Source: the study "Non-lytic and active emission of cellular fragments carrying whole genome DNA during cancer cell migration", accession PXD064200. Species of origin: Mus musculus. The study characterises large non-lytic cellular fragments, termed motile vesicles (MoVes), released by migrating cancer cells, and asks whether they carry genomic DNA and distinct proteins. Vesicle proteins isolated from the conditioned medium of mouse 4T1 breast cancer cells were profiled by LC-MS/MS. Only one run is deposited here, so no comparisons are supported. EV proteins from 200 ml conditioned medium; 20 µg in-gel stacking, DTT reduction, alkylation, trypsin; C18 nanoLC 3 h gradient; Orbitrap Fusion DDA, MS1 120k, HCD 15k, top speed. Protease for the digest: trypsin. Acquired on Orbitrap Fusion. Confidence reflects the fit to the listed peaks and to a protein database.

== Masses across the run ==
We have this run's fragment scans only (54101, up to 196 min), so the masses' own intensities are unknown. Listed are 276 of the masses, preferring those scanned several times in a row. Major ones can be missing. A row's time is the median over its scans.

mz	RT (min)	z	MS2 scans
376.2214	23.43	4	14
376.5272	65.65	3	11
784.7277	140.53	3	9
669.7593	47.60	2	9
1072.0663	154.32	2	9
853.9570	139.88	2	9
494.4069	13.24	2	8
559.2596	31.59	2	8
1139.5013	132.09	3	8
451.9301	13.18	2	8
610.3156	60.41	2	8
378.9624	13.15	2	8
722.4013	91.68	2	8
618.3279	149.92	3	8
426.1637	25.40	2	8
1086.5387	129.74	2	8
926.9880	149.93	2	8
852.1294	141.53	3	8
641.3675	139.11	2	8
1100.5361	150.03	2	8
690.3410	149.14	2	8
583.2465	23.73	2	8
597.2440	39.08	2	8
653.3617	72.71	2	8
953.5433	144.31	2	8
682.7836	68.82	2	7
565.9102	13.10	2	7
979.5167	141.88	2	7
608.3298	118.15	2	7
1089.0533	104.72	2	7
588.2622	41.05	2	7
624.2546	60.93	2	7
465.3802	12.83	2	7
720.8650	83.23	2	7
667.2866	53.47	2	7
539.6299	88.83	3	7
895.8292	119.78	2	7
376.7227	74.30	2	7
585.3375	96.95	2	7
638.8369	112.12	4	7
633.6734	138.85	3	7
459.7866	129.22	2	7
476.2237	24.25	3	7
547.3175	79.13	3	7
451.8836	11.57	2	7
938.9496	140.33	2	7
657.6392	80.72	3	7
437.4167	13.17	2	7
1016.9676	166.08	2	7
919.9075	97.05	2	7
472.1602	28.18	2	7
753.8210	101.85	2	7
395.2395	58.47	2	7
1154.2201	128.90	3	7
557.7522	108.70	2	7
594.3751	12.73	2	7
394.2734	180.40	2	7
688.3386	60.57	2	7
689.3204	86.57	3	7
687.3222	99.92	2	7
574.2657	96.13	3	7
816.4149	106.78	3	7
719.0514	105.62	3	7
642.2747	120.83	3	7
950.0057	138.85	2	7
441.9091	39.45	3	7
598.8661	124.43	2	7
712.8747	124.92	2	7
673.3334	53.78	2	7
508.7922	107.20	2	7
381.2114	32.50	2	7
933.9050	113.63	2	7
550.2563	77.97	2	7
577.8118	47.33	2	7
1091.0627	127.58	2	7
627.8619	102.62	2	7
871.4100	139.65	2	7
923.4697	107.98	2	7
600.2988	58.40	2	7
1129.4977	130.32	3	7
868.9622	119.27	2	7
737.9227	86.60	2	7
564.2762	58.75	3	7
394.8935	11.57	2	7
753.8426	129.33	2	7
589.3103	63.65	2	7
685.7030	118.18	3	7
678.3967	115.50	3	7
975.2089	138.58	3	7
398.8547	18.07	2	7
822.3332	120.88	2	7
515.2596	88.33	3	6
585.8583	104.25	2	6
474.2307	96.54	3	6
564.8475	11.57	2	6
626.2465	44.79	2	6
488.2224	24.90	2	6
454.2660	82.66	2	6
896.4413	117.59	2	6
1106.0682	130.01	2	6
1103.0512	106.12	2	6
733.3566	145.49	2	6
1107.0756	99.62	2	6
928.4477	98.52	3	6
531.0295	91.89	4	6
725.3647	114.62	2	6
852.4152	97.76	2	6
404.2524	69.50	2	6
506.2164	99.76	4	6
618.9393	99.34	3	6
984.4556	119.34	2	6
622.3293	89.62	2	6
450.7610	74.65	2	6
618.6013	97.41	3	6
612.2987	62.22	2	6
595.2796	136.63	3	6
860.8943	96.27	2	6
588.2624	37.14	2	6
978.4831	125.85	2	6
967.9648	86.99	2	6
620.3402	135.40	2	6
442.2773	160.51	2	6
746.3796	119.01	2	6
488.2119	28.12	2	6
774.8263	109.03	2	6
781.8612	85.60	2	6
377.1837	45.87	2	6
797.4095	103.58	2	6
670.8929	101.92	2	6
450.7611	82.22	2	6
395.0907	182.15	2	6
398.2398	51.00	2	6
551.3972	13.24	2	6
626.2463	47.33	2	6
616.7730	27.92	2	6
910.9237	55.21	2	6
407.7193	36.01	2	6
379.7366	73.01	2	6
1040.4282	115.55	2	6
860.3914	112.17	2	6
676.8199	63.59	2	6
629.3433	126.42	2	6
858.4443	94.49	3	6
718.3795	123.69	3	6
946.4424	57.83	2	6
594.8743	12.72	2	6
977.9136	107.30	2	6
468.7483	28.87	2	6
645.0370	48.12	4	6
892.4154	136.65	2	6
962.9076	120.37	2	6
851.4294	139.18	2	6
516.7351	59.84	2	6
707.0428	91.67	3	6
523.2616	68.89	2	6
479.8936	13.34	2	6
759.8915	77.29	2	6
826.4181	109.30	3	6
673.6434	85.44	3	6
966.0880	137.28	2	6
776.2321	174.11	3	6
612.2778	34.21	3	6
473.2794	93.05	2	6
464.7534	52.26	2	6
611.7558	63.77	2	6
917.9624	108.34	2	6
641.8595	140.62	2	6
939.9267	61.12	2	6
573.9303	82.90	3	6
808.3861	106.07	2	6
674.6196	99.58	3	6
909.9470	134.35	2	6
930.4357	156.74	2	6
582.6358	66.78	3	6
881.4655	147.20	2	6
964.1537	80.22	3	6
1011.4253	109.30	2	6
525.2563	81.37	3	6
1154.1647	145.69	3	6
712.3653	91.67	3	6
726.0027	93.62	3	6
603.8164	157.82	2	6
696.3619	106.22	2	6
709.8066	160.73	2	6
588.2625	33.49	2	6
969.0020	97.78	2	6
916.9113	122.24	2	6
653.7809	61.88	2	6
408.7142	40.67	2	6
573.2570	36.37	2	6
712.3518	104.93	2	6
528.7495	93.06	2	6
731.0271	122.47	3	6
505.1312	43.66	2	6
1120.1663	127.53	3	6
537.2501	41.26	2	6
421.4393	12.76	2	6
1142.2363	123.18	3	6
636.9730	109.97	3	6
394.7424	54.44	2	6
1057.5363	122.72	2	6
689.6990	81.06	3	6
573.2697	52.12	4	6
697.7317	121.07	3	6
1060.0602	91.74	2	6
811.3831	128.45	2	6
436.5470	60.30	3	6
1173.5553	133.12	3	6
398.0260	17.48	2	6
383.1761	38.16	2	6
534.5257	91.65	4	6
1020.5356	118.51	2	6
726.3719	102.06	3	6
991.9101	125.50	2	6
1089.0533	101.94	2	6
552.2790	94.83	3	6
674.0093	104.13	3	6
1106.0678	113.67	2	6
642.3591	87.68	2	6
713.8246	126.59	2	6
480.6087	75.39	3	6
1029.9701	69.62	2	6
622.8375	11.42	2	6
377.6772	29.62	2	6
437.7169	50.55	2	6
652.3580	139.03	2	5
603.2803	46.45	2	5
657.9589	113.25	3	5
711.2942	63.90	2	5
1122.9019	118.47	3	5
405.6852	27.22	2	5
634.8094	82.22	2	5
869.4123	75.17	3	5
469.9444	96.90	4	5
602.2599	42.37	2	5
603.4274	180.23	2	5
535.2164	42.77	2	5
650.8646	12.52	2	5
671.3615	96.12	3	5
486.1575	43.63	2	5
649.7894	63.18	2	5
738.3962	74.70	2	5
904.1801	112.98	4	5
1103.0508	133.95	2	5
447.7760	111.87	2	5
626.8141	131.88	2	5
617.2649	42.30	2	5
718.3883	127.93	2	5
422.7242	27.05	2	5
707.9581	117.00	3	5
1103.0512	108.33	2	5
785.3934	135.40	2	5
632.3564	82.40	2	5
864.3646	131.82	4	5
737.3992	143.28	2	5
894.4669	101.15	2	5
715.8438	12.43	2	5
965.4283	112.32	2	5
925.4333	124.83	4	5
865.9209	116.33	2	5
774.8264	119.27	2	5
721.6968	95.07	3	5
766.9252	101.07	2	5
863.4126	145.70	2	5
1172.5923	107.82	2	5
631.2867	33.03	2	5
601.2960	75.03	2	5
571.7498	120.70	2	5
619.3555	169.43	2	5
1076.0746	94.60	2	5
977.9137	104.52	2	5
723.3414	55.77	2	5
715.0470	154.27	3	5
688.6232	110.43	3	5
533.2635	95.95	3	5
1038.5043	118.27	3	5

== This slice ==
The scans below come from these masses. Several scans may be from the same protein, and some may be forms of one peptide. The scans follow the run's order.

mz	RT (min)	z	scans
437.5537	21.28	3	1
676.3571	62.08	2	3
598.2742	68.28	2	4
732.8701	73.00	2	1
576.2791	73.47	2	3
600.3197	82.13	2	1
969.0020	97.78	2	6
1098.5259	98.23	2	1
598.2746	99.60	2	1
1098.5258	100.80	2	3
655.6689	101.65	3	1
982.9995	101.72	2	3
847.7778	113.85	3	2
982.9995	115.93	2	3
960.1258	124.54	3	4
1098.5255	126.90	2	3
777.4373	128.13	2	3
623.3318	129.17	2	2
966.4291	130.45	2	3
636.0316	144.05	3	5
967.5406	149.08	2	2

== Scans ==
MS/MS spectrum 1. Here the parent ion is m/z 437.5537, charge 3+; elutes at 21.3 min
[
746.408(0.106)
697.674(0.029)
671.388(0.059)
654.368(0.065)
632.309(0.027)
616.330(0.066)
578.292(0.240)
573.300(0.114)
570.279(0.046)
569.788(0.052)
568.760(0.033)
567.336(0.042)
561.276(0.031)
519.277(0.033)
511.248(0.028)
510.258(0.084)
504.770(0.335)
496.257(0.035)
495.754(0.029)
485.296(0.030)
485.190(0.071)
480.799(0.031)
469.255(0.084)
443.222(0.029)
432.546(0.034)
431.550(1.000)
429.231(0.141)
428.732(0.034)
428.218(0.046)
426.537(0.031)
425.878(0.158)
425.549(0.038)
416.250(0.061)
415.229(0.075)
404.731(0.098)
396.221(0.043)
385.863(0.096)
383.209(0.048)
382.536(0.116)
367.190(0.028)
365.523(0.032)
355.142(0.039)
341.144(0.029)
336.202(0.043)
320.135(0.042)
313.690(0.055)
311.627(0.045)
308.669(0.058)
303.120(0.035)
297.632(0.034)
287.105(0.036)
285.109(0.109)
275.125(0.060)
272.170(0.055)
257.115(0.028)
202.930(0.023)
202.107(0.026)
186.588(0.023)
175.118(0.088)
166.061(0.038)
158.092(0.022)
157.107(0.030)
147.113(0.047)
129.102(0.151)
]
Rank 1: [+27.9949]-HHAEHSVGRPR (fairly high, 90%)
From: Fibronectin (Fn1, P11276)
Labelled peaks: 157.107 is y(1)-H2O+ | 158.092 is y(1)-NH3+ | 166.061 is b(1)+ | 175.118 is y(1)+ | 272.170 is y(2)+ | 275.125 is a(2)+ | 285.109 is b(2)-H2O+ | 303.120 is b(2)+ | 311.627 is b(5)-H2O++ | 336.202 is y(6)++ | 355.142 is b(6)-H2O++ | 382.536 is y(10)+++ | 396.221 is y(7)-NH3++ | 404.731 is y(7)++ | 431.550 is precursor-H2O+++ | 469.255 is y(8)++ | 485.190 is b(4)-H2O+ | 485.296 is y(4)+ | 496.257 is y(9)-NH3++ | 504.770 is y(9)++ | 511.248 is b(9)-H2O++ | 567.336 is y(5)-NH3+ | 573.300 is y(10)++ | 654.368 is y(6)-NH3+ | 671.388 is y(6)+

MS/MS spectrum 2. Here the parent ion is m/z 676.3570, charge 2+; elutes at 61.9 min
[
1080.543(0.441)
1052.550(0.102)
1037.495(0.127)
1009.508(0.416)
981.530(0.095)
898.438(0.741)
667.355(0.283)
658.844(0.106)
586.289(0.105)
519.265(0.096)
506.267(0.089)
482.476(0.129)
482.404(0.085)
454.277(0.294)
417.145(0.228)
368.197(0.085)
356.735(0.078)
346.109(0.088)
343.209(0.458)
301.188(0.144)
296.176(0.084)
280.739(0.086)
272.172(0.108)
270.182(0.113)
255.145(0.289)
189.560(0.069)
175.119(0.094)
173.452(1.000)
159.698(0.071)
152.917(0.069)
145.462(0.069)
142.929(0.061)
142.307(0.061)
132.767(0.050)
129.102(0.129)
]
Rank 1: [+27.9949]-LGVRPSQGGEAPR (very low, 35%)
From: Fibronectin (Fn1, P11276), if the peptide is right
Labelled peaks: 175.119 is y(1)+ | 255.145 is y(2)-NH3+ | 270.182 is a(3)+ | 272.172 is y(2)+ | 343.209 is y(3)+ | 454.277 is b(4)+ | 519.265 is y(10)-NH3++ | 586.289 is y(6)+ | 667.355 is precursor-H2O++ | 898.438 is y(9)+ | 1009.508 is b(10)+ | 1052.550 is a(11)+ | 1080.543 is b(11)+

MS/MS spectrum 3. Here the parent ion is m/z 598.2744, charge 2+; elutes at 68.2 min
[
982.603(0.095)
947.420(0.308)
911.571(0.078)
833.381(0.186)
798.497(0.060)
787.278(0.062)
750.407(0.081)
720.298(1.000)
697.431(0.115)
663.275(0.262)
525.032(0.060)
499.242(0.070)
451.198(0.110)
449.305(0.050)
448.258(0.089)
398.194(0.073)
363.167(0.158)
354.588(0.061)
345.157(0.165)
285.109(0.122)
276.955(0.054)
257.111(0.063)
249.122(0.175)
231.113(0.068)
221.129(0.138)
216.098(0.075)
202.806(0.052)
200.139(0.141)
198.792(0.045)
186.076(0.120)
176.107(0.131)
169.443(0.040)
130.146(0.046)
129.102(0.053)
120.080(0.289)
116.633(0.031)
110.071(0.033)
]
Rank 1: FTNIGPDT[+27.9949]M[+15.9949]R (fairly high, 85%)
From: Fibronectin (Fn1, P11276)
Labelled peaks: 120.080 is imm(F) | 216.098 is internal-TN | 221.129 is a(2)+ | 231.113 is b(2)-H2O+ | 249.122 is b(2)+ | 345.157 is b(3)-H2O+ | 363.167 is b(3)+ | 451.198 is y(3)+ | 663.275 is y(5)+ | 720.298 is y(6)+ | 833.381 is y(7)+ | 947.420 is y(8)+

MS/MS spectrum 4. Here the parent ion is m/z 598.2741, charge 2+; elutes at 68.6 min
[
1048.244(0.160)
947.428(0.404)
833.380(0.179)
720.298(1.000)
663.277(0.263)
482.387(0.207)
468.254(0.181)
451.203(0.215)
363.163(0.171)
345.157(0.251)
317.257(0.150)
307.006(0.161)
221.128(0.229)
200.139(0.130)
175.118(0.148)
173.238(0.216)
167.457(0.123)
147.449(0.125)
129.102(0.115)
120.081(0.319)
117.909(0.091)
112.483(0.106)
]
Same precursor as scan 3 and at about the same time. Shared peaks include that scan's b(3)+, y(3)+, y(5)+, y(6)+, y(7)+ and y(8)+.
Rank 1: FTNIGPDT[+27.9949]M[+15.9949]R (medium, 80%); else FTNIGP[+15.9949]DT[+27.9949]MR (very low, 10%)
The fragments leave the site open.
From: Fibronectin (Fn1, P11276)
Labelled peaks (top candidate): 120.081 is imm(F) | 175.118 is y(1)+ | 221.128 is a(2)+ | 345.157 is b(3)-H2O+ | 363.163 is b(3)+ | 451.203 is y(3)+ | 663.277 is y(5)+ | 720.298 is y(6)+ | 833.380 is y(7)+ | 947.428 is y(8)+

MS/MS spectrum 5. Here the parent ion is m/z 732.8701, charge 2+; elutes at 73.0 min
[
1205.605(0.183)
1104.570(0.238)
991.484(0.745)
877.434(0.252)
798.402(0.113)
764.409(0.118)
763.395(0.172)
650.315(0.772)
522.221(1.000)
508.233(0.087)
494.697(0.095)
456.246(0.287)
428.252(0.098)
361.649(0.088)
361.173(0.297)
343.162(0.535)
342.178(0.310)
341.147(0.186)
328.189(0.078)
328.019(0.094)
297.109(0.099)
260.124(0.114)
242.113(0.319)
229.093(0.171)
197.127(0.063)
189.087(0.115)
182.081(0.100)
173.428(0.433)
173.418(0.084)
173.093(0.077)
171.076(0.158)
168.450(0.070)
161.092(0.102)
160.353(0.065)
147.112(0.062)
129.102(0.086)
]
Rank 1: STATINNIKPGADY (high, 99%)
From: Fibronectin (Fn1, P11276)
Labelled peaks: 161.092 is a(2)+ | 171.076 is b(2)-H2O+ | 173.093 is internal-TA | 182.081 is y(1)+ | 189.087 is b(2)+ | 229.093 is internal-NN | 242.113 is b(3)-H2O+ | 260.124 is b(3)+ | 297.109 is y(2)+ | 341.147 is internal-PGAD | 342.178 is internal-INN | 343.162 is b(4)-H2O+ | 361.173 is b(4)+ | 456.246 is b(5)-H2O+ | 522.221 is y(5)+ | 650.315 is y(6)+ | 763.395 is y(7)+ | 798.402 is b(8)-NH3+ | 877.434 is y(8)+ | 991.484 is y(9)+ | 1104.570 is y(10)+ | 1205.605 is y(11)+

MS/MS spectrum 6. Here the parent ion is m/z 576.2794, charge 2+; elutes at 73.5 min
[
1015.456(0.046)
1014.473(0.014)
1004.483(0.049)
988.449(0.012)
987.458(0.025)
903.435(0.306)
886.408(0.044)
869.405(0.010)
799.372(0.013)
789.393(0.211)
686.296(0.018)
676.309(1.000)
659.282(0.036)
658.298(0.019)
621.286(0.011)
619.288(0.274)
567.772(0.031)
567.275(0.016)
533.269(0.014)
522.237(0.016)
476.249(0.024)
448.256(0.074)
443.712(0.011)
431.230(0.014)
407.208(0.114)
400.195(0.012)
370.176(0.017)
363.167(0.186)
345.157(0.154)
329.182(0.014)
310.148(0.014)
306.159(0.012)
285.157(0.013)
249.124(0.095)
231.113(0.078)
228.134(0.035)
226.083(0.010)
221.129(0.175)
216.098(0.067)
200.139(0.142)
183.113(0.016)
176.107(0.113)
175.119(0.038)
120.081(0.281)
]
Compared with scan 3, this peptide measures about 43.99 Da lighter. Shared peaks include that scan's b(2)+ and b(3)+. Shifted by that mass: that scan's y(3)+ to 407.208, y(5)+ to 619.288, y(6)+ to 676.309, y(7)+ to 789.393, y(8)+ to 903.435.
Rank 1: FTNIGPDTMR (high, 99%)
From: Fibronectin (Fn1, P11276)
Labelled peaks: 120.081 is imm(F) | 175.119 is y(1)+ | 200.139 is internal-NI-CO | 216.098 is internal-TN | 221.129 is a(2)+ | 228.134 is internal-NI | 231.113 is b(2)-H2O+ | 249.124 is b(2)+ | 285.157 is internal-NIG | 306.159 is y(2)+ | 310.148 is y(5)++ | 329.182 is internal-TNI | 345.157 is b(3)-H2O+ | 363.167 is b(3)+ | 407.208 is y(3)+ | 443.712 is y(8)-NH3++ | 448.256 is a(4)+ | 476.249 is b(4)+ | 522.237 is y(4)+ | 533.269 is b(5)+ | 567.275 is precursor-H2O++ | 567.772 is precursor-NH3++ | 619.288 is y(5)+ | 658.298 is y(6)-H2O+ | 659.282 is y(6)-NH3+ | 676.309 is y(6)+ | 789.393 is y(7)+ | 886.408 is y(8)-NH3+ | 903.435 is y(8)+ | 987.458 is y(9)-NH3+ | 1004.483 is y(9)+

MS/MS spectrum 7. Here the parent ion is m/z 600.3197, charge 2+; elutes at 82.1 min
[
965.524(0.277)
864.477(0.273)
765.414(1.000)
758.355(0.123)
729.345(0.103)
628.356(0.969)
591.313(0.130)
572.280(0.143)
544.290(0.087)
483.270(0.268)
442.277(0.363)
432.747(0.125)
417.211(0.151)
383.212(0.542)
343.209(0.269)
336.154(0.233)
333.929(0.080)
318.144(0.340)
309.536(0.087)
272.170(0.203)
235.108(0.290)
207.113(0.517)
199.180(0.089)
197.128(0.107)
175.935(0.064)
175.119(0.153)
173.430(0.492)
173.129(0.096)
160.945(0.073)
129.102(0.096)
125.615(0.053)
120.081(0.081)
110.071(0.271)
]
Rank 1: SFTVHWVAPR (high, 99%)
From: Fibronectin (Fn1, P11276)
Labelled peaks: 110.071 is imm(H) | 120.081 is imm(F) | 175.119 is y(1)+ | 207.113 is a(2)+ | 235.108 is b(2)+ | 272.170 is y(2)+ | 318.144 is b(3)-H2O+ | 336.154 is b(3)+ | 343.209 is y(3)+ | 383.212 is y(6)++ | 417.211 is b(4)-H2O+ | 432.747 is y(7)++ | 442.277 is y(4)+ | 483.270 is y(8)++ | 544.290 is a(5)+ | 572.280 is b(5)+ | 591.313 is precursor-H2O++ | 628.356 is y(5)+ | 758.355 is b(6)+ | 765.414 is y(6)+ | 864.477 is y(7)+ | 965.524 is y(8)+

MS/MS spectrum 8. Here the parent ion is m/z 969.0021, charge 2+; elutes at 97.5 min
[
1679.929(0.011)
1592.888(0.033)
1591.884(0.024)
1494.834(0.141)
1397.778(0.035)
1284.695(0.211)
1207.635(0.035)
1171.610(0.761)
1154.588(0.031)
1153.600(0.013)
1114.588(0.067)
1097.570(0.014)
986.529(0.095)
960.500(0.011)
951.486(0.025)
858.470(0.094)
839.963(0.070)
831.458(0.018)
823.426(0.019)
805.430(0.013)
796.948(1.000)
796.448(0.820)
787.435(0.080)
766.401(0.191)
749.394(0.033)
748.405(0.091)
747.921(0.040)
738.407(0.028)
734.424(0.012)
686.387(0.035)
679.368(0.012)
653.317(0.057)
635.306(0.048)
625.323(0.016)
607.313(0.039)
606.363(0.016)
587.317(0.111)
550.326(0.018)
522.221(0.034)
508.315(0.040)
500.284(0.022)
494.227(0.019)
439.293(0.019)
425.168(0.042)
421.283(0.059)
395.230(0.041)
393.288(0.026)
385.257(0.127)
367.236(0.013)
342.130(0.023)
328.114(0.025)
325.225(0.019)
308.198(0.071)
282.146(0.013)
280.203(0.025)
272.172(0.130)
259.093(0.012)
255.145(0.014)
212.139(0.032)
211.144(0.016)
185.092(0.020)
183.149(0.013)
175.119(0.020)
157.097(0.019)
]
Rank 1: EESPPLIGQQATVSDIPR (high, 99%)
From: Fibronectin (Fn1, P11276)
Labelled peaks: 157.097 is internal-SP-CO | 175.119 is y(1)+ | 183.149 is internal-PL-CO | 185.092 is internal-SP | 211.144 is internal-PL | 255.145 is y(2)-NH3+ | 259.093 is b(2)+ | 272.172 is y(2)+ | 282.146 is internal-SPP | 308.198 is internal-PPL | 328.114 is b(3)-H2O+ | 385.257 is y(3)+ | 395.230 is internal-SPPL | 421.283 is internal-PPLI | 425.168 is b(4)-H2O+ | 500.284 is y(4)+ | 522.221 is b(5)-H2O+ | 587.317 is y(5)+ | 606.363 is internal-PPLIGQ | 625.323 is a(6)+ | 635.306 is b(6)-H2O+ | 653.317 is b(6)+ | 686.387 is y(6)+ | 738.407 is a(7)+ | 747.921 is y(14)++ | 766.401 is b(7)+ | 787.435 is y(7)+ | 796.448 is y(15)++ | 796.948 is y(15)++ iso1 | 823.426 is b(8)+ | 839.963 is y(16)++ | 858.470 is y(8)+ | 951.486 is b(9)+ | 960.500 is precursor-NH3++ | 986.529 is y(9)+ | 1097.570 is y(10)-NH3+ | 1114.588 is y(10)+ | 1153.600 is y(11)-H2O+ | 1154.588 is y(11)-NH3+ | 1171.610 is y(11)+ | 1284.695 is y(12)+ | 1397.778 is y(13)+ | 1494.834 is y(14)+ | 1591.884 is y(15)+ | 1592.888 is y(15)+ iso1

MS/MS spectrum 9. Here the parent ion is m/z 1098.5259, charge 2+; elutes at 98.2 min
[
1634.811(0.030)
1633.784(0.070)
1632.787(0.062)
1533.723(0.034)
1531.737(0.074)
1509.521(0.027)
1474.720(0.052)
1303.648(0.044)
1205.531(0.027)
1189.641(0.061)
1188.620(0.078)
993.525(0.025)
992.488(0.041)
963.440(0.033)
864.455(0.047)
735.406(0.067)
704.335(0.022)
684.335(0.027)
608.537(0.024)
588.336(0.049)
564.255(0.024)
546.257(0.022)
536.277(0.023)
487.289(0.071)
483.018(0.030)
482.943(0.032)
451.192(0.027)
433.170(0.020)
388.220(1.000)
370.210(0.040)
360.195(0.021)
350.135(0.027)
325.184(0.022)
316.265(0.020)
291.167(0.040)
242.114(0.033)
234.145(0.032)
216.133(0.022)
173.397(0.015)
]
Rank 1: ITYGETGGNS[+27.9949]PVQEFTVPGSK (fairly high, 90%)
From: Fibronectin (Fn1, P11276)
Labelled peaks: 216.133 is y(2)-H2O+ | 234.145 is y(2)+ | 242.114 is internal-PGS | 291.167 is y(3)+ | 350.135 is internal-YGE | 360.195 is b(3)-H2O+ | 370.210 is y(4)-H2O+ | 388.220 is y(4)+ | 487.289 is y(5)+ | 546.257 is b(5)-H2O+ | 588.336 is y(6)+ | 735.406 is y(7)+ | 864.455 is y(8)+ | 1188.620 is y(11)+ | 1303.648 is y(12)+ | 1474.720 is y(14)+ | 1531.737 is y(15)+ | 1632.787 is y(16)+ | 1633.784 is y(16)+ iso1

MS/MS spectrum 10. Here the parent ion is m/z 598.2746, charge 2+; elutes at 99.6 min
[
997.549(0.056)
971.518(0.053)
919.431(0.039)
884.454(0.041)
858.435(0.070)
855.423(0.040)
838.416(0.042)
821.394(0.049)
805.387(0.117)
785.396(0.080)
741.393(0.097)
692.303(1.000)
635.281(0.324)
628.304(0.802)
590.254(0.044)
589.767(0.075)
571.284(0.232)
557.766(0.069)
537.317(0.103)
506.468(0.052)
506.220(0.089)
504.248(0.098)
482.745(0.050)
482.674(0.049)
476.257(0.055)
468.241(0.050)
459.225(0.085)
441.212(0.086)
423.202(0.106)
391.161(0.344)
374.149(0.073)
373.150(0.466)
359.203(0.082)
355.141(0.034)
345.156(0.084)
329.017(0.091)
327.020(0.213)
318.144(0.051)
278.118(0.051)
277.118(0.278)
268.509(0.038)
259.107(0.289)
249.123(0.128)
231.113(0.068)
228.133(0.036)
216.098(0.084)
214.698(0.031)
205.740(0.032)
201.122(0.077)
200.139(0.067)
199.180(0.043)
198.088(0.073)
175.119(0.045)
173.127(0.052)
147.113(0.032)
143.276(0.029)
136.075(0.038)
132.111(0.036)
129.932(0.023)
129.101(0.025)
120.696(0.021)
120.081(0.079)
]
Rank 1: [+27.9949]-FTNIGPDTM[+15.9949]R (medium, 75%); else FT[+27.9949]NIGPDTM[+15.9949]R (very low, 15%)
The fragments leave the site open.
From: Fibronectin (Fn1, P11276)
Labelled peaks (top candidate): 120.081 is imm(F) | 175.119 is y(1)+ | 198.088 is internal-TN-H2O | 200.139 is internal-NI-CO | 216.098 is internal-TN | 228.133 is internal-NI | 249.123 is a(2)+ | 259.107 is b(2)-H2O+ | 277.118 is b(2)+ | 318.144 is y(5)++ | 359.203 is y(3)-CH4SO+ | 373.150 is b(3)-H2O+ | 391.161 is b(3)+ | 423.202 is y(3)+ | 504.248 is b(4)+ | 571.284 is y(5)-CH4SO+ | 589.767 is precursor-NH3++ | 628.304 is y(6)-CH4SO+ | 635.281 is y(5)+ | 692.303 is y(6)+ | 741.393 is y(7)-CH4SO+ | 805.387 is y(7)+ | 919.431 is y(8)+

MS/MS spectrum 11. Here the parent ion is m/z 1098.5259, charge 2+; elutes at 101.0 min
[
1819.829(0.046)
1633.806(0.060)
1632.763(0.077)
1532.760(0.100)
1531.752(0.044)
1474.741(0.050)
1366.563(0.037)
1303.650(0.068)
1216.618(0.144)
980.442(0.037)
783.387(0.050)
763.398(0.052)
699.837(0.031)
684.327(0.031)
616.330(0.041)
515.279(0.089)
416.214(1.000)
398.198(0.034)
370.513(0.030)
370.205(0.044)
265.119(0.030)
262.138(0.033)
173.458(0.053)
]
Same precursor as scan 9, but 3 min later. A modification may sit on another residue here, which would move the fragments between the two sites. The peaks in common include scan 9's y(12)+, y(14)+, y(15)+ and y(16)+.
Rank 1: ITYGETGGNSPVQEFTVPGS[+27.9949]K (fairly high, 90%)
From: Fibronectin (Fn1, P11276)
Labelled peaks: 262.138 is y(2)+ | 265.119 is internal-TY | 398.198 is y(4)-H2O+ | 416.214 is y(4)+ | 515.279 is y(5)+ | 616.330 is y(6)+ | 763.398 is y(7)+ | 980.442 is b(10)+ | 1216.618 is y(11)+ | 1303.650 is y(12)+ | 1474.741 is y(14)+ | 1531.752 is y(15)+ | 1632.763 is y(16)+

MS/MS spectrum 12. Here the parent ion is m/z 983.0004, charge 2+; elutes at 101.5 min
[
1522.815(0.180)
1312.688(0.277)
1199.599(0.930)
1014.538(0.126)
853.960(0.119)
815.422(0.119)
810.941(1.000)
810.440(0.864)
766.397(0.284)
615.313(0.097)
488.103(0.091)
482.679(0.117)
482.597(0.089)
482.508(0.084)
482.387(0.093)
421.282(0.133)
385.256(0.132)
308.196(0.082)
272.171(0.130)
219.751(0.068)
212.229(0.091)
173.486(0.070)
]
Compared with scan 8, the neutral mass is about 28.00 Da heavier. Shared peaks include scan 8's b(7)+, y(2)+ and y(3)+. Moved by the same mass: that scan's y(5)+ to 615.313, y(7)+ to 815.422, y(9)+ to 1014.538, y(11)+ to 1199.599, y(12)+ to 1312.688.
Rank 1: EESPPLIGQQATVS[+27.9949]DIPR (fairly high, 85%)
From: Fibronectin (Fn1, P11276)
Labelled peaks: 272.171 is y(2)+ | 308.196 is internal-PPL | 385.256 is y(3)+ | 421.282 is internal-PPLI | 615.313 is y(5)+ | 766.397 is b(7)+ | 810.440 is y(15)++ | 810.941 is y(15)++ iso1 | 815.422 is y(7)+ | 853.960 is y(16)++ | 1014.538 is y(9)+ | 1199.599 is y(11)+ | 1312.688 is y(12)+ | 1522.815 is y(14)+

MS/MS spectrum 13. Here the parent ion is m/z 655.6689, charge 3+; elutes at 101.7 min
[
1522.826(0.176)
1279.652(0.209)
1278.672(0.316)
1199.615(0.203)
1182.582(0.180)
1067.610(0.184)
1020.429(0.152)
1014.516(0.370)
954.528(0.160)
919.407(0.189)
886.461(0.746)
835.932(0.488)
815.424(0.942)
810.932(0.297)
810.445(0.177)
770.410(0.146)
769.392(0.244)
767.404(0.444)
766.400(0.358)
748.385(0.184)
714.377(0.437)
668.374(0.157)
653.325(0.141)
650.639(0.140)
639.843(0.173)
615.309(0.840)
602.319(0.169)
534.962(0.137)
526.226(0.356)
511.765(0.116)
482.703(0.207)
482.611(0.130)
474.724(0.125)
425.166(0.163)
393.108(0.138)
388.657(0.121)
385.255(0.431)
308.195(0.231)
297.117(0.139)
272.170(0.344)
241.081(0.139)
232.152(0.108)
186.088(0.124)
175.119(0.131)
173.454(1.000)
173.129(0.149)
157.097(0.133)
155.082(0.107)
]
Same neutral mass as scan 12, in a different charge state and at about the same time. Shared peaks include that scan's y(2)+, y(3)+, y(5)+, y(7)+, y(9)+, y(11)+, y(14)+ and y(15)++.
Rank 1: EESPPLIGQQATVS[+27.9949]DIPR (fairly high, 90%)
From: Fibronectin (Fn1, P11276)
Labelled peaks: 175.119 is y(1)+ | 186.088 is internal-GQ | 241.081 is b(2)-H2O+ | 272.170 is y(2)+ | 308.195 is internal-PPL | 385.255 is y(3)+ | 425.166 is b(4)-H2O+ | 615.309 is y(5)+ | 653.325 is b(6)+ | 714.377 is y(6)+ | 748.385 is b(7)-H2O+ | 766.400 is b(7)+ | 810.445 is y(15)++ | 815.424 is y(7)+ | 886.461 is y(8)+ | 1014.516 is y(9)+ | 1182.582 is y(11)-NH3+ | 1199.615 is y(11)+ | 1522.826 is y(14)+

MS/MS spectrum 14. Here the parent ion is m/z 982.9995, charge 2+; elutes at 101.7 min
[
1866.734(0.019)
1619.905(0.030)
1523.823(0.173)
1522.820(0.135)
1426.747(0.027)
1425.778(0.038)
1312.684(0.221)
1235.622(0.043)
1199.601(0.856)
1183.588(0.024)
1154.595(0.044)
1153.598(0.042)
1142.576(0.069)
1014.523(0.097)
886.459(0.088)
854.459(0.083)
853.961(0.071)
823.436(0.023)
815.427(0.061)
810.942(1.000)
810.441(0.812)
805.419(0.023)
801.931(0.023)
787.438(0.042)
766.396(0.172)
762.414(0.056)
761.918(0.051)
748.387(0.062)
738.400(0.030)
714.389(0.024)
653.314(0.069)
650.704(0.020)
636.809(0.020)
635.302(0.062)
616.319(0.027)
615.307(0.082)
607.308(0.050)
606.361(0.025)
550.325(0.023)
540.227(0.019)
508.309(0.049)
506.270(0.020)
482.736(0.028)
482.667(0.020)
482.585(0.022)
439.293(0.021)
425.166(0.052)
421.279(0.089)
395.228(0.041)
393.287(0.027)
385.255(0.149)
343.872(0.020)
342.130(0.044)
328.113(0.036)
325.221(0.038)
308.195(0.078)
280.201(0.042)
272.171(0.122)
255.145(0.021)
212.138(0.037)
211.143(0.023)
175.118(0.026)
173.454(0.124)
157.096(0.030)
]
Same neutral mass as scan 13, at another charge and at about the same time. Shared peaks include scan 13's y(5)+, y(6)+, y(7)+, y(8)+, y(9)+, y(11)+, y(14)+ and y(15)++.
Rank 1: EESPPLIGQQATVS[+27.9949]DIPR (fairly high, 90%)
From: Fibronectin (Fn1, P11276)
Labelled peaks: 175.118 is y(1)+ | 211.143 is internal-PL | 255.145 is y(2)-NH3+ | 272.171 is y(2)+ | 308.195 is internal-PPL | 328.113 is b(3)-H2O+ | 385.255 is y(3)+ | 395.228 is internal-SPPL | 421.279 is internal-PPLI | 425.166 is b(4)-H2O+ | 540.227 is b(5)+ | 606.361 is internal-PPLIGQ | 615.307 is y(5)+ | 635.302 is b(6)-H2O+ | 653.314 is b(6)+ | 714.389 is y(6)+ | 738.400 is a(7)+ | 748.387 is b(7)-H2O+ | 761.918 is y(14)++ | 762.414 is y(14)++ iso1 | 766.396 is b(7)+ | 801.931 is y(15)-NH3++ | 805.419 is b(8)-H2O+ | 810.441 is y(15)++ | 810.942 is y(15)++ iso1 | 815.427 is y(7)+ | 853.961 is y(16)++ | 854.459 is y(16)++ iso1 | 886.459 is y(8)+ | 1014.523 is y(9)+ | 1142.576 is y(10)+ | 1199.601 is y(11)+ | 1312.684 is y(12)+ | 1425.778 is y(13)+ | 1522.820 is y(14)+ | 1523.823 is y(14)+ iso1

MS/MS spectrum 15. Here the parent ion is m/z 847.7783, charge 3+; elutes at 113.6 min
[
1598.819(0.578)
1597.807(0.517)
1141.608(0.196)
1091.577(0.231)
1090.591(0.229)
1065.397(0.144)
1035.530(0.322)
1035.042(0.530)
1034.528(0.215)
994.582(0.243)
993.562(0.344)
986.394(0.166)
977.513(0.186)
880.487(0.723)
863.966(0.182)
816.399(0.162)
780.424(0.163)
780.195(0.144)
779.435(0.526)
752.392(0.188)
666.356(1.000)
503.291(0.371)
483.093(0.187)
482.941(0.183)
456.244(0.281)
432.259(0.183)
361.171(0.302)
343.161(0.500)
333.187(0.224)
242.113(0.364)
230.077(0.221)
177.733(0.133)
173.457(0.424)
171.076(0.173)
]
Rank 1: STATINN[+0.9840]IKPGADYTITLYAVTGR (fairly high, 90%); else STATIN[+0.9840]NIKPGADYTITLYAVTGR (very low, 5%)
The fragments leave the site open.
From: Fibronectin (Fn1, P11276)
Labelled peaks (top candidate): 171.076 is b(2)-H2O+ | 230.077 is internal-NN[+0.9840] | 242.113 is b(3)-H2O+ | 333.187 is y(3)+ | 343.161 is b(4)-H2O+ | 361.171 is b(4)+ | 432.259 is y(4)+ | 456.244 is b(5)-H2O+ | 503.291 is y(5)+ | 666.356 is y(6)+ | 779.435 is y(7)+ | 816.399 is b(8)+ | 880.487 is y(8)+ | 977.513 is y(18)++ | 993.562 is y(9)+ | 1034.528 is y(19)++ | 1141.608 is y(21)++ | 1597.807 is y(15)+ | 1598.819 is y(15)+ iso1

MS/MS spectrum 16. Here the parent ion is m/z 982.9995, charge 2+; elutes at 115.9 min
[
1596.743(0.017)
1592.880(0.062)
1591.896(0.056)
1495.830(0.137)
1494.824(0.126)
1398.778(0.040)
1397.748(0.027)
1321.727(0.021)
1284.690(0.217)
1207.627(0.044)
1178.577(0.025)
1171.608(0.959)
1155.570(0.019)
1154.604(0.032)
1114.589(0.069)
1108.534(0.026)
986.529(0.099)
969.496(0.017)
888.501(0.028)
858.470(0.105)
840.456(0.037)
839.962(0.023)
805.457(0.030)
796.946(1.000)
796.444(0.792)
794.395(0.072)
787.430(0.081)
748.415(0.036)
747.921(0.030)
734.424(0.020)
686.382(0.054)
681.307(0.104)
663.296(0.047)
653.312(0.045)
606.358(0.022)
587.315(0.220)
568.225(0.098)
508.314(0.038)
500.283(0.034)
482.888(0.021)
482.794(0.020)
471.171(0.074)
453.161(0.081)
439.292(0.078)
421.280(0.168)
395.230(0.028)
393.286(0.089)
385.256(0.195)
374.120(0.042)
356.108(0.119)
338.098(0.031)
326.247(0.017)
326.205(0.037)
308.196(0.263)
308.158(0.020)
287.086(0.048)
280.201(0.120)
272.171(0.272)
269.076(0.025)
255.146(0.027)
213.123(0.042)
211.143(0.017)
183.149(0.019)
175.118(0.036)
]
Same precursor as scan 14, but 14 min later. A modification may sit on another residue here, which would move the fragments between the two sites. Recurring here: that scan's y(1)+, y(2)+ and y(3)+.
Rank 1: [+27.9949]-EESPPLIGQQATVSDIPR (fairly high, 85%)
From: Fibronectin (Fn1, P11276)
Labelled peaks: 175.118 is y(1)+ | 183.149 is internal-PL-CO | 211.143 is internal-PL | 255.146 is y(2)-NH3+ | 269.076 is b(2)-H2O+ | 272.171 is y(2)+ | 287.086 is b(2)+ | 308.196 is internal-PPL | 356.108 is b(3)-H2O+ | 374.120 is b(3)+ | 385.256 is y(3)+ | 395.230 is internal-SPPL | 421.280 is internal-PPLI | 453.161 is b(4)-H2O+ | 471.171 is b(4)+ | 500.283 is y(4)+ | 568.225 is b(5)+ | 587.315 is y(5)+ | 606.358 is internal-PPLIGQ | 653.312 is a(6)+ | 663.296 is b(6)-H2O+ | 681.307 is b(6)+ | 686.382 is y(6)+ | 747.921 is y(14)++ | 787.430 is y(7)+ | 794.395 is b(7)+ | 796.444 is y(15)++ | 796.946 is y(15)++ iso1 | 839.962 is y(16)++ | 840.456 is y(8)-H2O+ | 858.470 is y(8)+ | 969.496 is y(9)-NH3+ | 986.529 is y(9)+ | 1114.589 is y(10)+ | 1171.608 is y(11)+ | 1178.577 is b(11)+ | 1284.690 is y(12)+ | 1494.824 is y(14)+ | 1495.830 is y(14)+ iso1 | 1591.896 is y(15)+

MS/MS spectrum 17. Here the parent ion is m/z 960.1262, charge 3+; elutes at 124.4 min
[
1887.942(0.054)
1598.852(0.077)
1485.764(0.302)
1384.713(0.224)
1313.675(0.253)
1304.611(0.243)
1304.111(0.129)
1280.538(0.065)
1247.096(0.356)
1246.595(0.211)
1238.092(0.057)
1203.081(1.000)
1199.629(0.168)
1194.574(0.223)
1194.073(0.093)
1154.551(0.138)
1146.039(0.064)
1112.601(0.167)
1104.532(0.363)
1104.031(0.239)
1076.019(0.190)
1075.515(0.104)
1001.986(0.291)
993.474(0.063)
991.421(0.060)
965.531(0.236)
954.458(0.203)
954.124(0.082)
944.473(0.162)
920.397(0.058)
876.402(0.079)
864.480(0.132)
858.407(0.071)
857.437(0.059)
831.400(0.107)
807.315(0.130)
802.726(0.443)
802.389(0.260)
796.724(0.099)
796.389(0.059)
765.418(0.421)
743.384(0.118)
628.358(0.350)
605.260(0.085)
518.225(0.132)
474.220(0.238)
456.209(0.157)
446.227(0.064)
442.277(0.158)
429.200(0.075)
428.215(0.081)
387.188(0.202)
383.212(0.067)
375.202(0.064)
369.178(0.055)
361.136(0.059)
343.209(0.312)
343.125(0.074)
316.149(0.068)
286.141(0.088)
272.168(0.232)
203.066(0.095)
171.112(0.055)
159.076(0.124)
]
Relative to scan 7, this peptide measures about 1678.73 Da heavier. The peaks in common include that scan's y(2)+, y(3)+, y(4)+, y(5)+, y(6)+, y(6)++, y(7)+ and y(8)+.
Rank 1: TGLDSPTGFDSSDITANSFTVHWVAPR (high, 99%)
From: Fibronectin (Fn1, P11276)
Labelled peaks: 159.076 is b(2)+ | 171.112 is internal-GL | 203.066 is internal-DS | 272.168 is y(2)+ | 286.141 is internal-GLD | 316.149 is internal-LDS | 343.209 is y(3)+ | 369.178 is b(4)-H2O+ | 383.212 is y(6)++ | 387.188 is b(4)+ | 442.277 is y(4)+ | 446.227 is a(5)+ | 456.209 is b(5)-H2O+ | 474.220 is b(5)+ | 518.225 is internal-PTGFD | 605.260 is internal-PTGFDS | 628.358 is y(5)+ | 743.384 is y(13)++ | 765.418 is y(6)+ | 857.437 is y(15)++ | 858.407 is b(9)-H2O+ | 864.480 is y(7)+ | 876.402 is b(9)+ | 944.473 is y(17)++ | 954.124 is precursor-H2O+++ | 954.458 is precursor-NH3+++ | 965.531 is y(8)+ | 993.474 is y(18)-NH3++ | 1001.986 is y(18)++ | 1075.515 is y(19)++ | 1076.019 is y(19)++ iso1 | 1104.031 is y(20)++ | 1104.532 is y(20)++ iso1 | 1112.601 is y(9)+ | 1146.039 is y(21)-NH3++ | 1154.551 is y(21)++ | 1194.073 is y(22)-H2O++ | 1194.574 is y(22)-NH3++ | 1199.629 is y(10)+ | 1203.081 is y(22)++ | 1238.092 is y(23)-NH3++ | 1246.595 is y(23)++ | 1247.096 is y(23)++ iso1 | 1280.538 is b(13)+ | 1304.111 is b(25)++ | 1304.611 is b(25)++ iso1 | 1313.675 is y(11)+ | 1384.713 is y(12)+ | 1485.764 is y(13)+ | 1598.852 is y(14)+ | 1887.942 is y(17)+

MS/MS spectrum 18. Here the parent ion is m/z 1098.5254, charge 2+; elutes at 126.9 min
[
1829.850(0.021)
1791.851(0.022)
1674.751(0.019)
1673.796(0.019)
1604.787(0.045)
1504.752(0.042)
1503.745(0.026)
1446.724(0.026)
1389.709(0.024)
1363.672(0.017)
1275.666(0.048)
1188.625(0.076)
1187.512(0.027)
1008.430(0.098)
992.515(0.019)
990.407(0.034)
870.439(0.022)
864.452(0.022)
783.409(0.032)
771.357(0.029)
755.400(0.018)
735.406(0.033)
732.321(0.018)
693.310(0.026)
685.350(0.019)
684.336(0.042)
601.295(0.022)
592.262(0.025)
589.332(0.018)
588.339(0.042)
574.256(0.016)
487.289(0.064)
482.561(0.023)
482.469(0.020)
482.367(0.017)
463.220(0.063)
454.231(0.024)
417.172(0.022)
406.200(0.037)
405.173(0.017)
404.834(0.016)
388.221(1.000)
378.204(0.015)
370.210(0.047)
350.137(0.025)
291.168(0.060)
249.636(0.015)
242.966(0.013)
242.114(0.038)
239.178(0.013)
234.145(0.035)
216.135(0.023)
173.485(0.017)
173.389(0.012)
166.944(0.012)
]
The same precursor as scan 9, but 29 min later. A modification may sit on another residue here, which would move the fragments between the two sites. Recurring here: scan 9's y(2)+, y(3)+, y(4)+, y(5)+, y(6)+, y(7)+, y(8)+ and y(11)+.
Rank 1: [+27.9949]-ITYGETGGNSPVQEFTVPGSK (medium, 75%); else IT[+27.9949]YGETGGNSPVQEFTVPGSK (very low, 15%)
The fragments leave the site open.
From: Fibronectin (Fn1, P11276)
Labelled peaks (top candidate): 216.135 is y(2)-H2O+ | 234.145 is y(2)+ | 242.114 is internal-PGS | 291.168 is y(3)+ | 350.137 is internal-YGE | 370.210 is y(4)-H2O+ | 378.204 is a(3)+ | 388.221 is y(4)+ | 406.200 is b(3)+ | 454.231 is internal-PVQE | 463.220 is b(4)+ | 487.289 is y(5)+ | 574.256 is b(5)-H2O+ | 588.339 is y(6)+ | 592.262 is b(5)+ | 601.295 is internal-PVQEF | 693.310 is b(6)+ | 732.321 is b(7)-H2O+ | 735.406 is y(7)+ | 864.452 is y(8)+ | 990.407 is b(10)-H2O+ | 992.515 is y(9)+ | 1008.430 is b(10)+ | 1187.512 is b(12)-NH3+ | 1188.625 is y(11)+ | 1275.666 is y(12)+ | 1389.709 is y(13)+ | 1446.724 is y(14)+ | 1503.745 is y(15)+ | 1504.752 is y(15)+ iso1 | 1604.787 is y(16)+

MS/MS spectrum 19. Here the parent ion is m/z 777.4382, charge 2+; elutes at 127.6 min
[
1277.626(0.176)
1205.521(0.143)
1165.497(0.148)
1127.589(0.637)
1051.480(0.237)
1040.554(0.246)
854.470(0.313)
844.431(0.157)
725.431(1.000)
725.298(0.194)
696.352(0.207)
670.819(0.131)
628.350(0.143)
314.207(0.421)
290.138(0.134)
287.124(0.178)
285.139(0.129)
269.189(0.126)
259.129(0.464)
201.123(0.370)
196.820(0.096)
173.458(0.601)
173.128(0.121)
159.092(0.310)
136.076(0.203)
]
Rank 1: SLLISWEPPAVSVR (fairly high, 90%)
From: Fibronectin (Fn1, P11276)
Labelled peaks: 159.092 is imm(W) | 173.128 is a(2)+ | 201.123 is b(2)+ | 314.207 is b(3)+ | 725.431 is y(7)+ | 854.470 is y(8)+ | 1040.554 is y(9)+ | 1127.589 is y(10)+

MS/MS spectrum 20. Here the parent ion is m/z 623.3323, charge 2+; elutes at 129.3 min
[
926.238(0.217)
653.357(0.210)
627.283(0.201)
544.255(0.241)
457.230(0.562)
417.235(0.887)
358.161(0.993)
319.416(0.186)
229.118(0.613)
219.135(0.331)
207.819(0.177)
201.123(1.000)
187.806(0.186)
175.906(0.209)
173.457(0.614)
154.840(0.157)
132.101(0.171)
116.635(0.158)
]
Rank 1: DLEVIASTPTSL (high, 99%)
From: Fibronectin (Fn1, P11276)
Labelled peaks: 132.101 is y(1)+ | 201.123 is a(2)+ | 219.135 is y(2)+ | 229.118 is b(2)+ | 358.161 is b(3)+ | 417.235 is y(4)+ | 457.230 is b(4)+

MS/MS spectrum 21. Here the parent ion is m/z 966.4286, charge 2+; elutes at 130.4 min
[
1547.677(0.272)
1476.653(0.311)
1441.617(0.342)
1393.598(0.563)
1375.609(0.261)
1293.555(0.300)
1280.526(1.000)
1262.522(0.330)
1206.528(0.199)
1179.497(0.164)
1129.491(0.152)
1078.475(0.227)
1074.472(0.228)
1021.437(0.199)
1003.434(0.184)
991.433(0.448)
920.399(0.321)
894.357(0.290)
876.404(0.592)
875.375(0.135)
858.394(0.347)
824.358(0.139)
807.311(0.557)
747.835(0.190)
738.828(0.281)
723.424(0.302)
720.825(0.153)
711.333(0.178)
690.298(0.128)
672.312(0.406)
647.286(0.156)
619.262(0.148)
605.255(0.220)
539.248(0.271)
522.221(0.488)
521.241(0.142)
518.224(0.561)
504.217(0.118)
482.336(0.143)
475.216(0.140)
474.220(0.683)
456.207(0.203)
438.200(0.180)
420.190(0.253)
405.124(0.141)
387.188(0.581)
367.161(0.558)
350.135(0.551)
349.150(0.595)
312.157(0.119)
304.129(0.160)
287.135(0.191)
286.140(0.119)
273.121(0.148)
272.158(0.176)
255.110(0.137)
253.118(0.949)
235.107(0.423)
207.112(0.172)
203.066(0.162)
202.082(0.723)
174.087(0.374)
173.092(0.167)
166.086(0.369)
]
Against scan 17, this peptide measures about 946.51 Da lighter. Recurring here: that scan's b(4)+, b(5)+, b(9)+ and b(13)+. Shifted by that mass: scan 17's y(9)+ to 166.086 (y(1)+ here), y(10)+ to 253.118 (y(2)+ here), y(11)+ to 367.161 (y(3)+ here), y(12)+ to 438.200 (y(4)+ here), y(13)+ to 539.248 (y(5)+ here).
Rank 1: TGLDSPTGFDSSDITANSF (high, 99%)
From: Fibronectin (Fn1, P11276)
Labelled peaks: 166.086 is y(1)+ | 173.092 is internal-TA | 174.087 is internal-NS-CO | 202.082 is internal-NS | 203.066 is internal-DS | 235.107 is y(2)-H2O+ | 253.118 is y(2)+ | 255.110 is internal-ANS-H2O | 272.158 is b(3)+ | 273.121 is internal-ANS | 286.140 is internal-GLD | 287.135 is internal-TAN | 349.150 is y(3)-H2O+ | 350.135 is y(3)-NH3+ | 367.161 is y(3)+ | 387.188 is b(4)+ | 405.124 is internal-DSSD | 420.190 is y(4)-H2O+ | 438.200 is y(4)+ | 456.207 is b(5)-H2O+ | 474.220 is b(5)+ | 518.224 is internal-PTGFD | 521.241 is y(5)-H2O+ | 522.221 is y(5)-NH3+ | 539.248 is y(5)+ | 605.255 is internal-PTGFDS | 672.312 is b(7)+ | 711.333 is b(8)-H2O+ | 858.394 is b(9)-H2O+ | 876.404 is b(9)+ | 991.433 is b(10)+ | 1078.475 is b(11)+ | 1262.522 is b(13)-H2O+ | 1280.526 is b(13)+ | 1375.609 is b(14)-H2O+ | 1393.598 is b(14)+ | 1441.617 is y(14)-NH3+ | 1476.653 is b(15)-H2O+ | 1547.677 is b(16)-H2O+

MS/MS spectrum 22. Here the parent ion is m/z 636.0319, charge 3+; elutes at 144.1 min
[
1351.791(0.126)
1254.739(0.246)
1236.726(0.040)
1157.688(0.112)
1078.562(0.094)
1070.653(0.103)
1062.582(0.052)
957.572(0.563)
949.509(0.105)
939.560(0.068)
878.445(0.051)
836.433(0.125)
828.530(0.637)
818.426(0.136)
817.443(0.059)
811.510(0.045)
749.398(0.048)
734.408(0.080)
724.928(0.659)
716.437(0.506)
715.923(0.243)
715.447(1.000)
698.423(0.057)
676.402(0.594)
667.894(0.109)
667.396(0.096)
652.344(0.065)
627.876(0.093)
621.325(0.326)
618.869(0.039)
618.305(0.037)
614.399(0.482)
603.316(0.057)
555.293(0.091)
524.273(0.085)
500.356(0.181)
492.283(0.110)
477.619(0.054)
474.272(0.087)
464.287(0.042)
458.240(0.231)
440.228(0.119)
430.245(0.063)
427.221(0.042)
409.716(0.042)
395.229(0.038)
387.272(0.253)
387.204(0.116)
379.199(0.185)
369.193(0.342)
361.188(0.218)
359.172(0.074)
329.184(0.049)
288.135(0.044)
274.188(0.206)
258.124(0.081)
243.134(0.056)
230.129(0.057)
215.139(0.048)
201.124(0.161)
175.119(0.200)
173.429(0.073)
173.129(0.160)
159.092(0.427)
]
Rank 1: VTWAPPPSIELTNLLVR (high, 99%)
From: Fibronectin (Fn1, P11276)
Labelled peaks: 159.092 is imm(W) | 173.129 is a(2)+ | 175.119 is y(1)+ | 201.124 is b(2)+ | 215.139 is internal-LT | 230.129 is internal-WA-CO | 243.134 is internal-IE | 258.124 is internal-WA | 274.188 is y(2)+ | 288.135 is internal-TW | 329.184 is internal-LTN | 359.172 is internal-TWA | 369.193 is b(3)-H2O+ | 379.199 is internal-PPPS | 387.204 is b(3)+ | 387.272 is y(3)+ | 395.229 is internal-PPSI | 427.221 is internal-PSIE | 430.245 is a(4)+ | 440.228 is b(4)-H2O+ | 458.240 is b(4)+ | 492.283 is internal-PPPSI | 500.356 is y(4)+ | 524.273 is internal-PPSIE | 555.293 is b(5)+ | 614.399 is y(5)+ | 618.869 is y(11)-H2O++ | 621.325 is internal-PPPSIE | 627.876 is y(11)++ | 652.344 is b(6)+ | 667.396 is y(12)-H2O++ | 667.894 is y(12)-NH3++ | 676.402 is y(12)++ | 698.423 is y(6)-NH3+ | 715.447 is y(6)+ | 715.923 is y(13)-H2O++ | 724.928 is y(13)++ | 749.398 is b(7)+ | 811.510 is y(7)-NH3+ | 818.426 is b(8)-H2O+ | 828.530 is y(7)+ | 836.433 is b(8)+ | 939.560 is y(8)-H2O+ | 949.509 is b(9)+ | 957.572 is y(8)+ | 1070.653 is y(9)+ | 1078.562 is b(10)+ | 1157.688 is y(10)+ | 1236.726 is y(11)-H2O+ | 1254.739 is y(11)+ | 1351.791 is y(12)+

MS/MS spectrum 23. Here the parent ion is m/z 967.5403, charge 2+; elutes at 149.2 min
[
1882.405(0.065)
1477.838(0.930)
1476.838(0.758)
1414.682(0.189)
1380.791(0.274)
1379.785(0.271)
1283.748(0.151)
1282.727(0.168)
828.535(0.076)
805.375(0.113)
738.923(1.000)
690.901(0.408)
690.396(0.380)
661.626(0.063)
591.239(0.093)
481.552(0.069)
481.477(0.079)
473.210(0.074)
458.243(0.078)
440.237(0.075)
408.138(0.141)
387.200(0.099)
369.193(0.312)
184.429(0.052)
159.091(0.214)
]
Rank 1: VTWAPPPS[+27.9949]IELTNLLVR (very low, 35%)
From: Fibronectin (Fn1, P11276), if the peptide is right
Labelled peaks: 159.091 is imm(W) | 369.193 is b(3)-H2O+ | 387.200 is b(3)+ | 458.243 is b(4)+ | 690.396 is y(12)++ | 690.901 is y(12)++ iso1 | 738.923 is y(13)++ | 828.535 is y(7)+ | 1282.727 is y(11)+ | 1379.785 is y(12)+ | 1380.791 is y(12)+ iso1 | 1476.838 is y(13)+ | 1477.838 is y(13)+ iso1

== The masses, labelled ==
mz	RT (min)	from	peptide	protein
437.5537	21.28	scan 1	[+27.9949]-HHAEHSVGRPR	Fn1
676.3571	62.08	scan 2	[+27.9949]-LGVRPSQGGEAPR (only a guess)	Fn1, if the peptide is right
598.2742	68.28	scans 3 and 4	FTNIGPDT[+27.9949]M[+15.9949]R	Fn1
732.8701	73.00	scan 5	STATINNIKPGADY	Fn1
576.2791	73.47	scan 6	FTNIGPDTMR	Fn1
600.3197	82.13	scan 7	SFTVHWVAPR	Fn1
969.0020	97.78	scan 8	EESPPLIGQQATVSDIPR	Fn1
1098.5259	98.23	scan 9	ITYGETGGNS[+27.9949]PVQEFTVPGSK	Fn1
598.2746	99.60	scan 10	[+27.9949]-FTNIGPDTM[+15.9949]R (site uncertain)	Fn1
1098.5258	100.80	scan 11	ITYGETGGNSPVQEFTVPGS[+27.9949]K	Fn1
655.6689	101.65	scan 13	EESPPLIGQQATVS[+27.9949]DIPR	Fn1
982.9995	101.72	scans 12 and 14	EESPPLIGQQATVS[+27.9949]DIPR	Fn1
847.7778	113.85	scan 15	STATINN[+0.9840]IKPGADYTITLYAVTGR (site uncertain)	Fn1
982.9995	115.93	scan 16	[+27.9949]-EESPPLIGQQATVSDIPR	Fn1
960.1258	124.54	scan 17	TGLDSPTGFDSSDITANSFTVHWVAPR	Fn1
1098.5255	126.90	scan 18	[+27.9949]-ITYGETGGNSPVQEFTVPGSK (site uncertain)	Fn1
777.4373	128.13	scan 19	SLLISWEPPAVSVR	Fn1
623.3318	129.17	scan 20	DLEVIASTPTSL	Fn1
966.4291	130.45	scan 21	TGLDSPTGFDSSDITANSF	Fn1
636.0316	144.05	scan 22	VTWAPPPSIELTNLLVR	Fn1
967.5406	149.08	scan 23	VTWAPPPS[+27.9949]IELTNLLVR (only a guess)	Fn1, if the peptide is right

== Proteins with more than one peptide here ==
- Scans 1, 3, 4, 5, 6, 7, 8, 9, 10, 11, 12, 13, 14, 15, 16, 17, 18, 19, 20, 21 and 22: 12 peptides of Fibronectin (Fn1, P11276). These scans cover residues 1365-1391, 1446-1472, 1482-1492, 1525-1566 and 1570-1614 of its 2477 residues. Scans 2 and 23 may belong here too.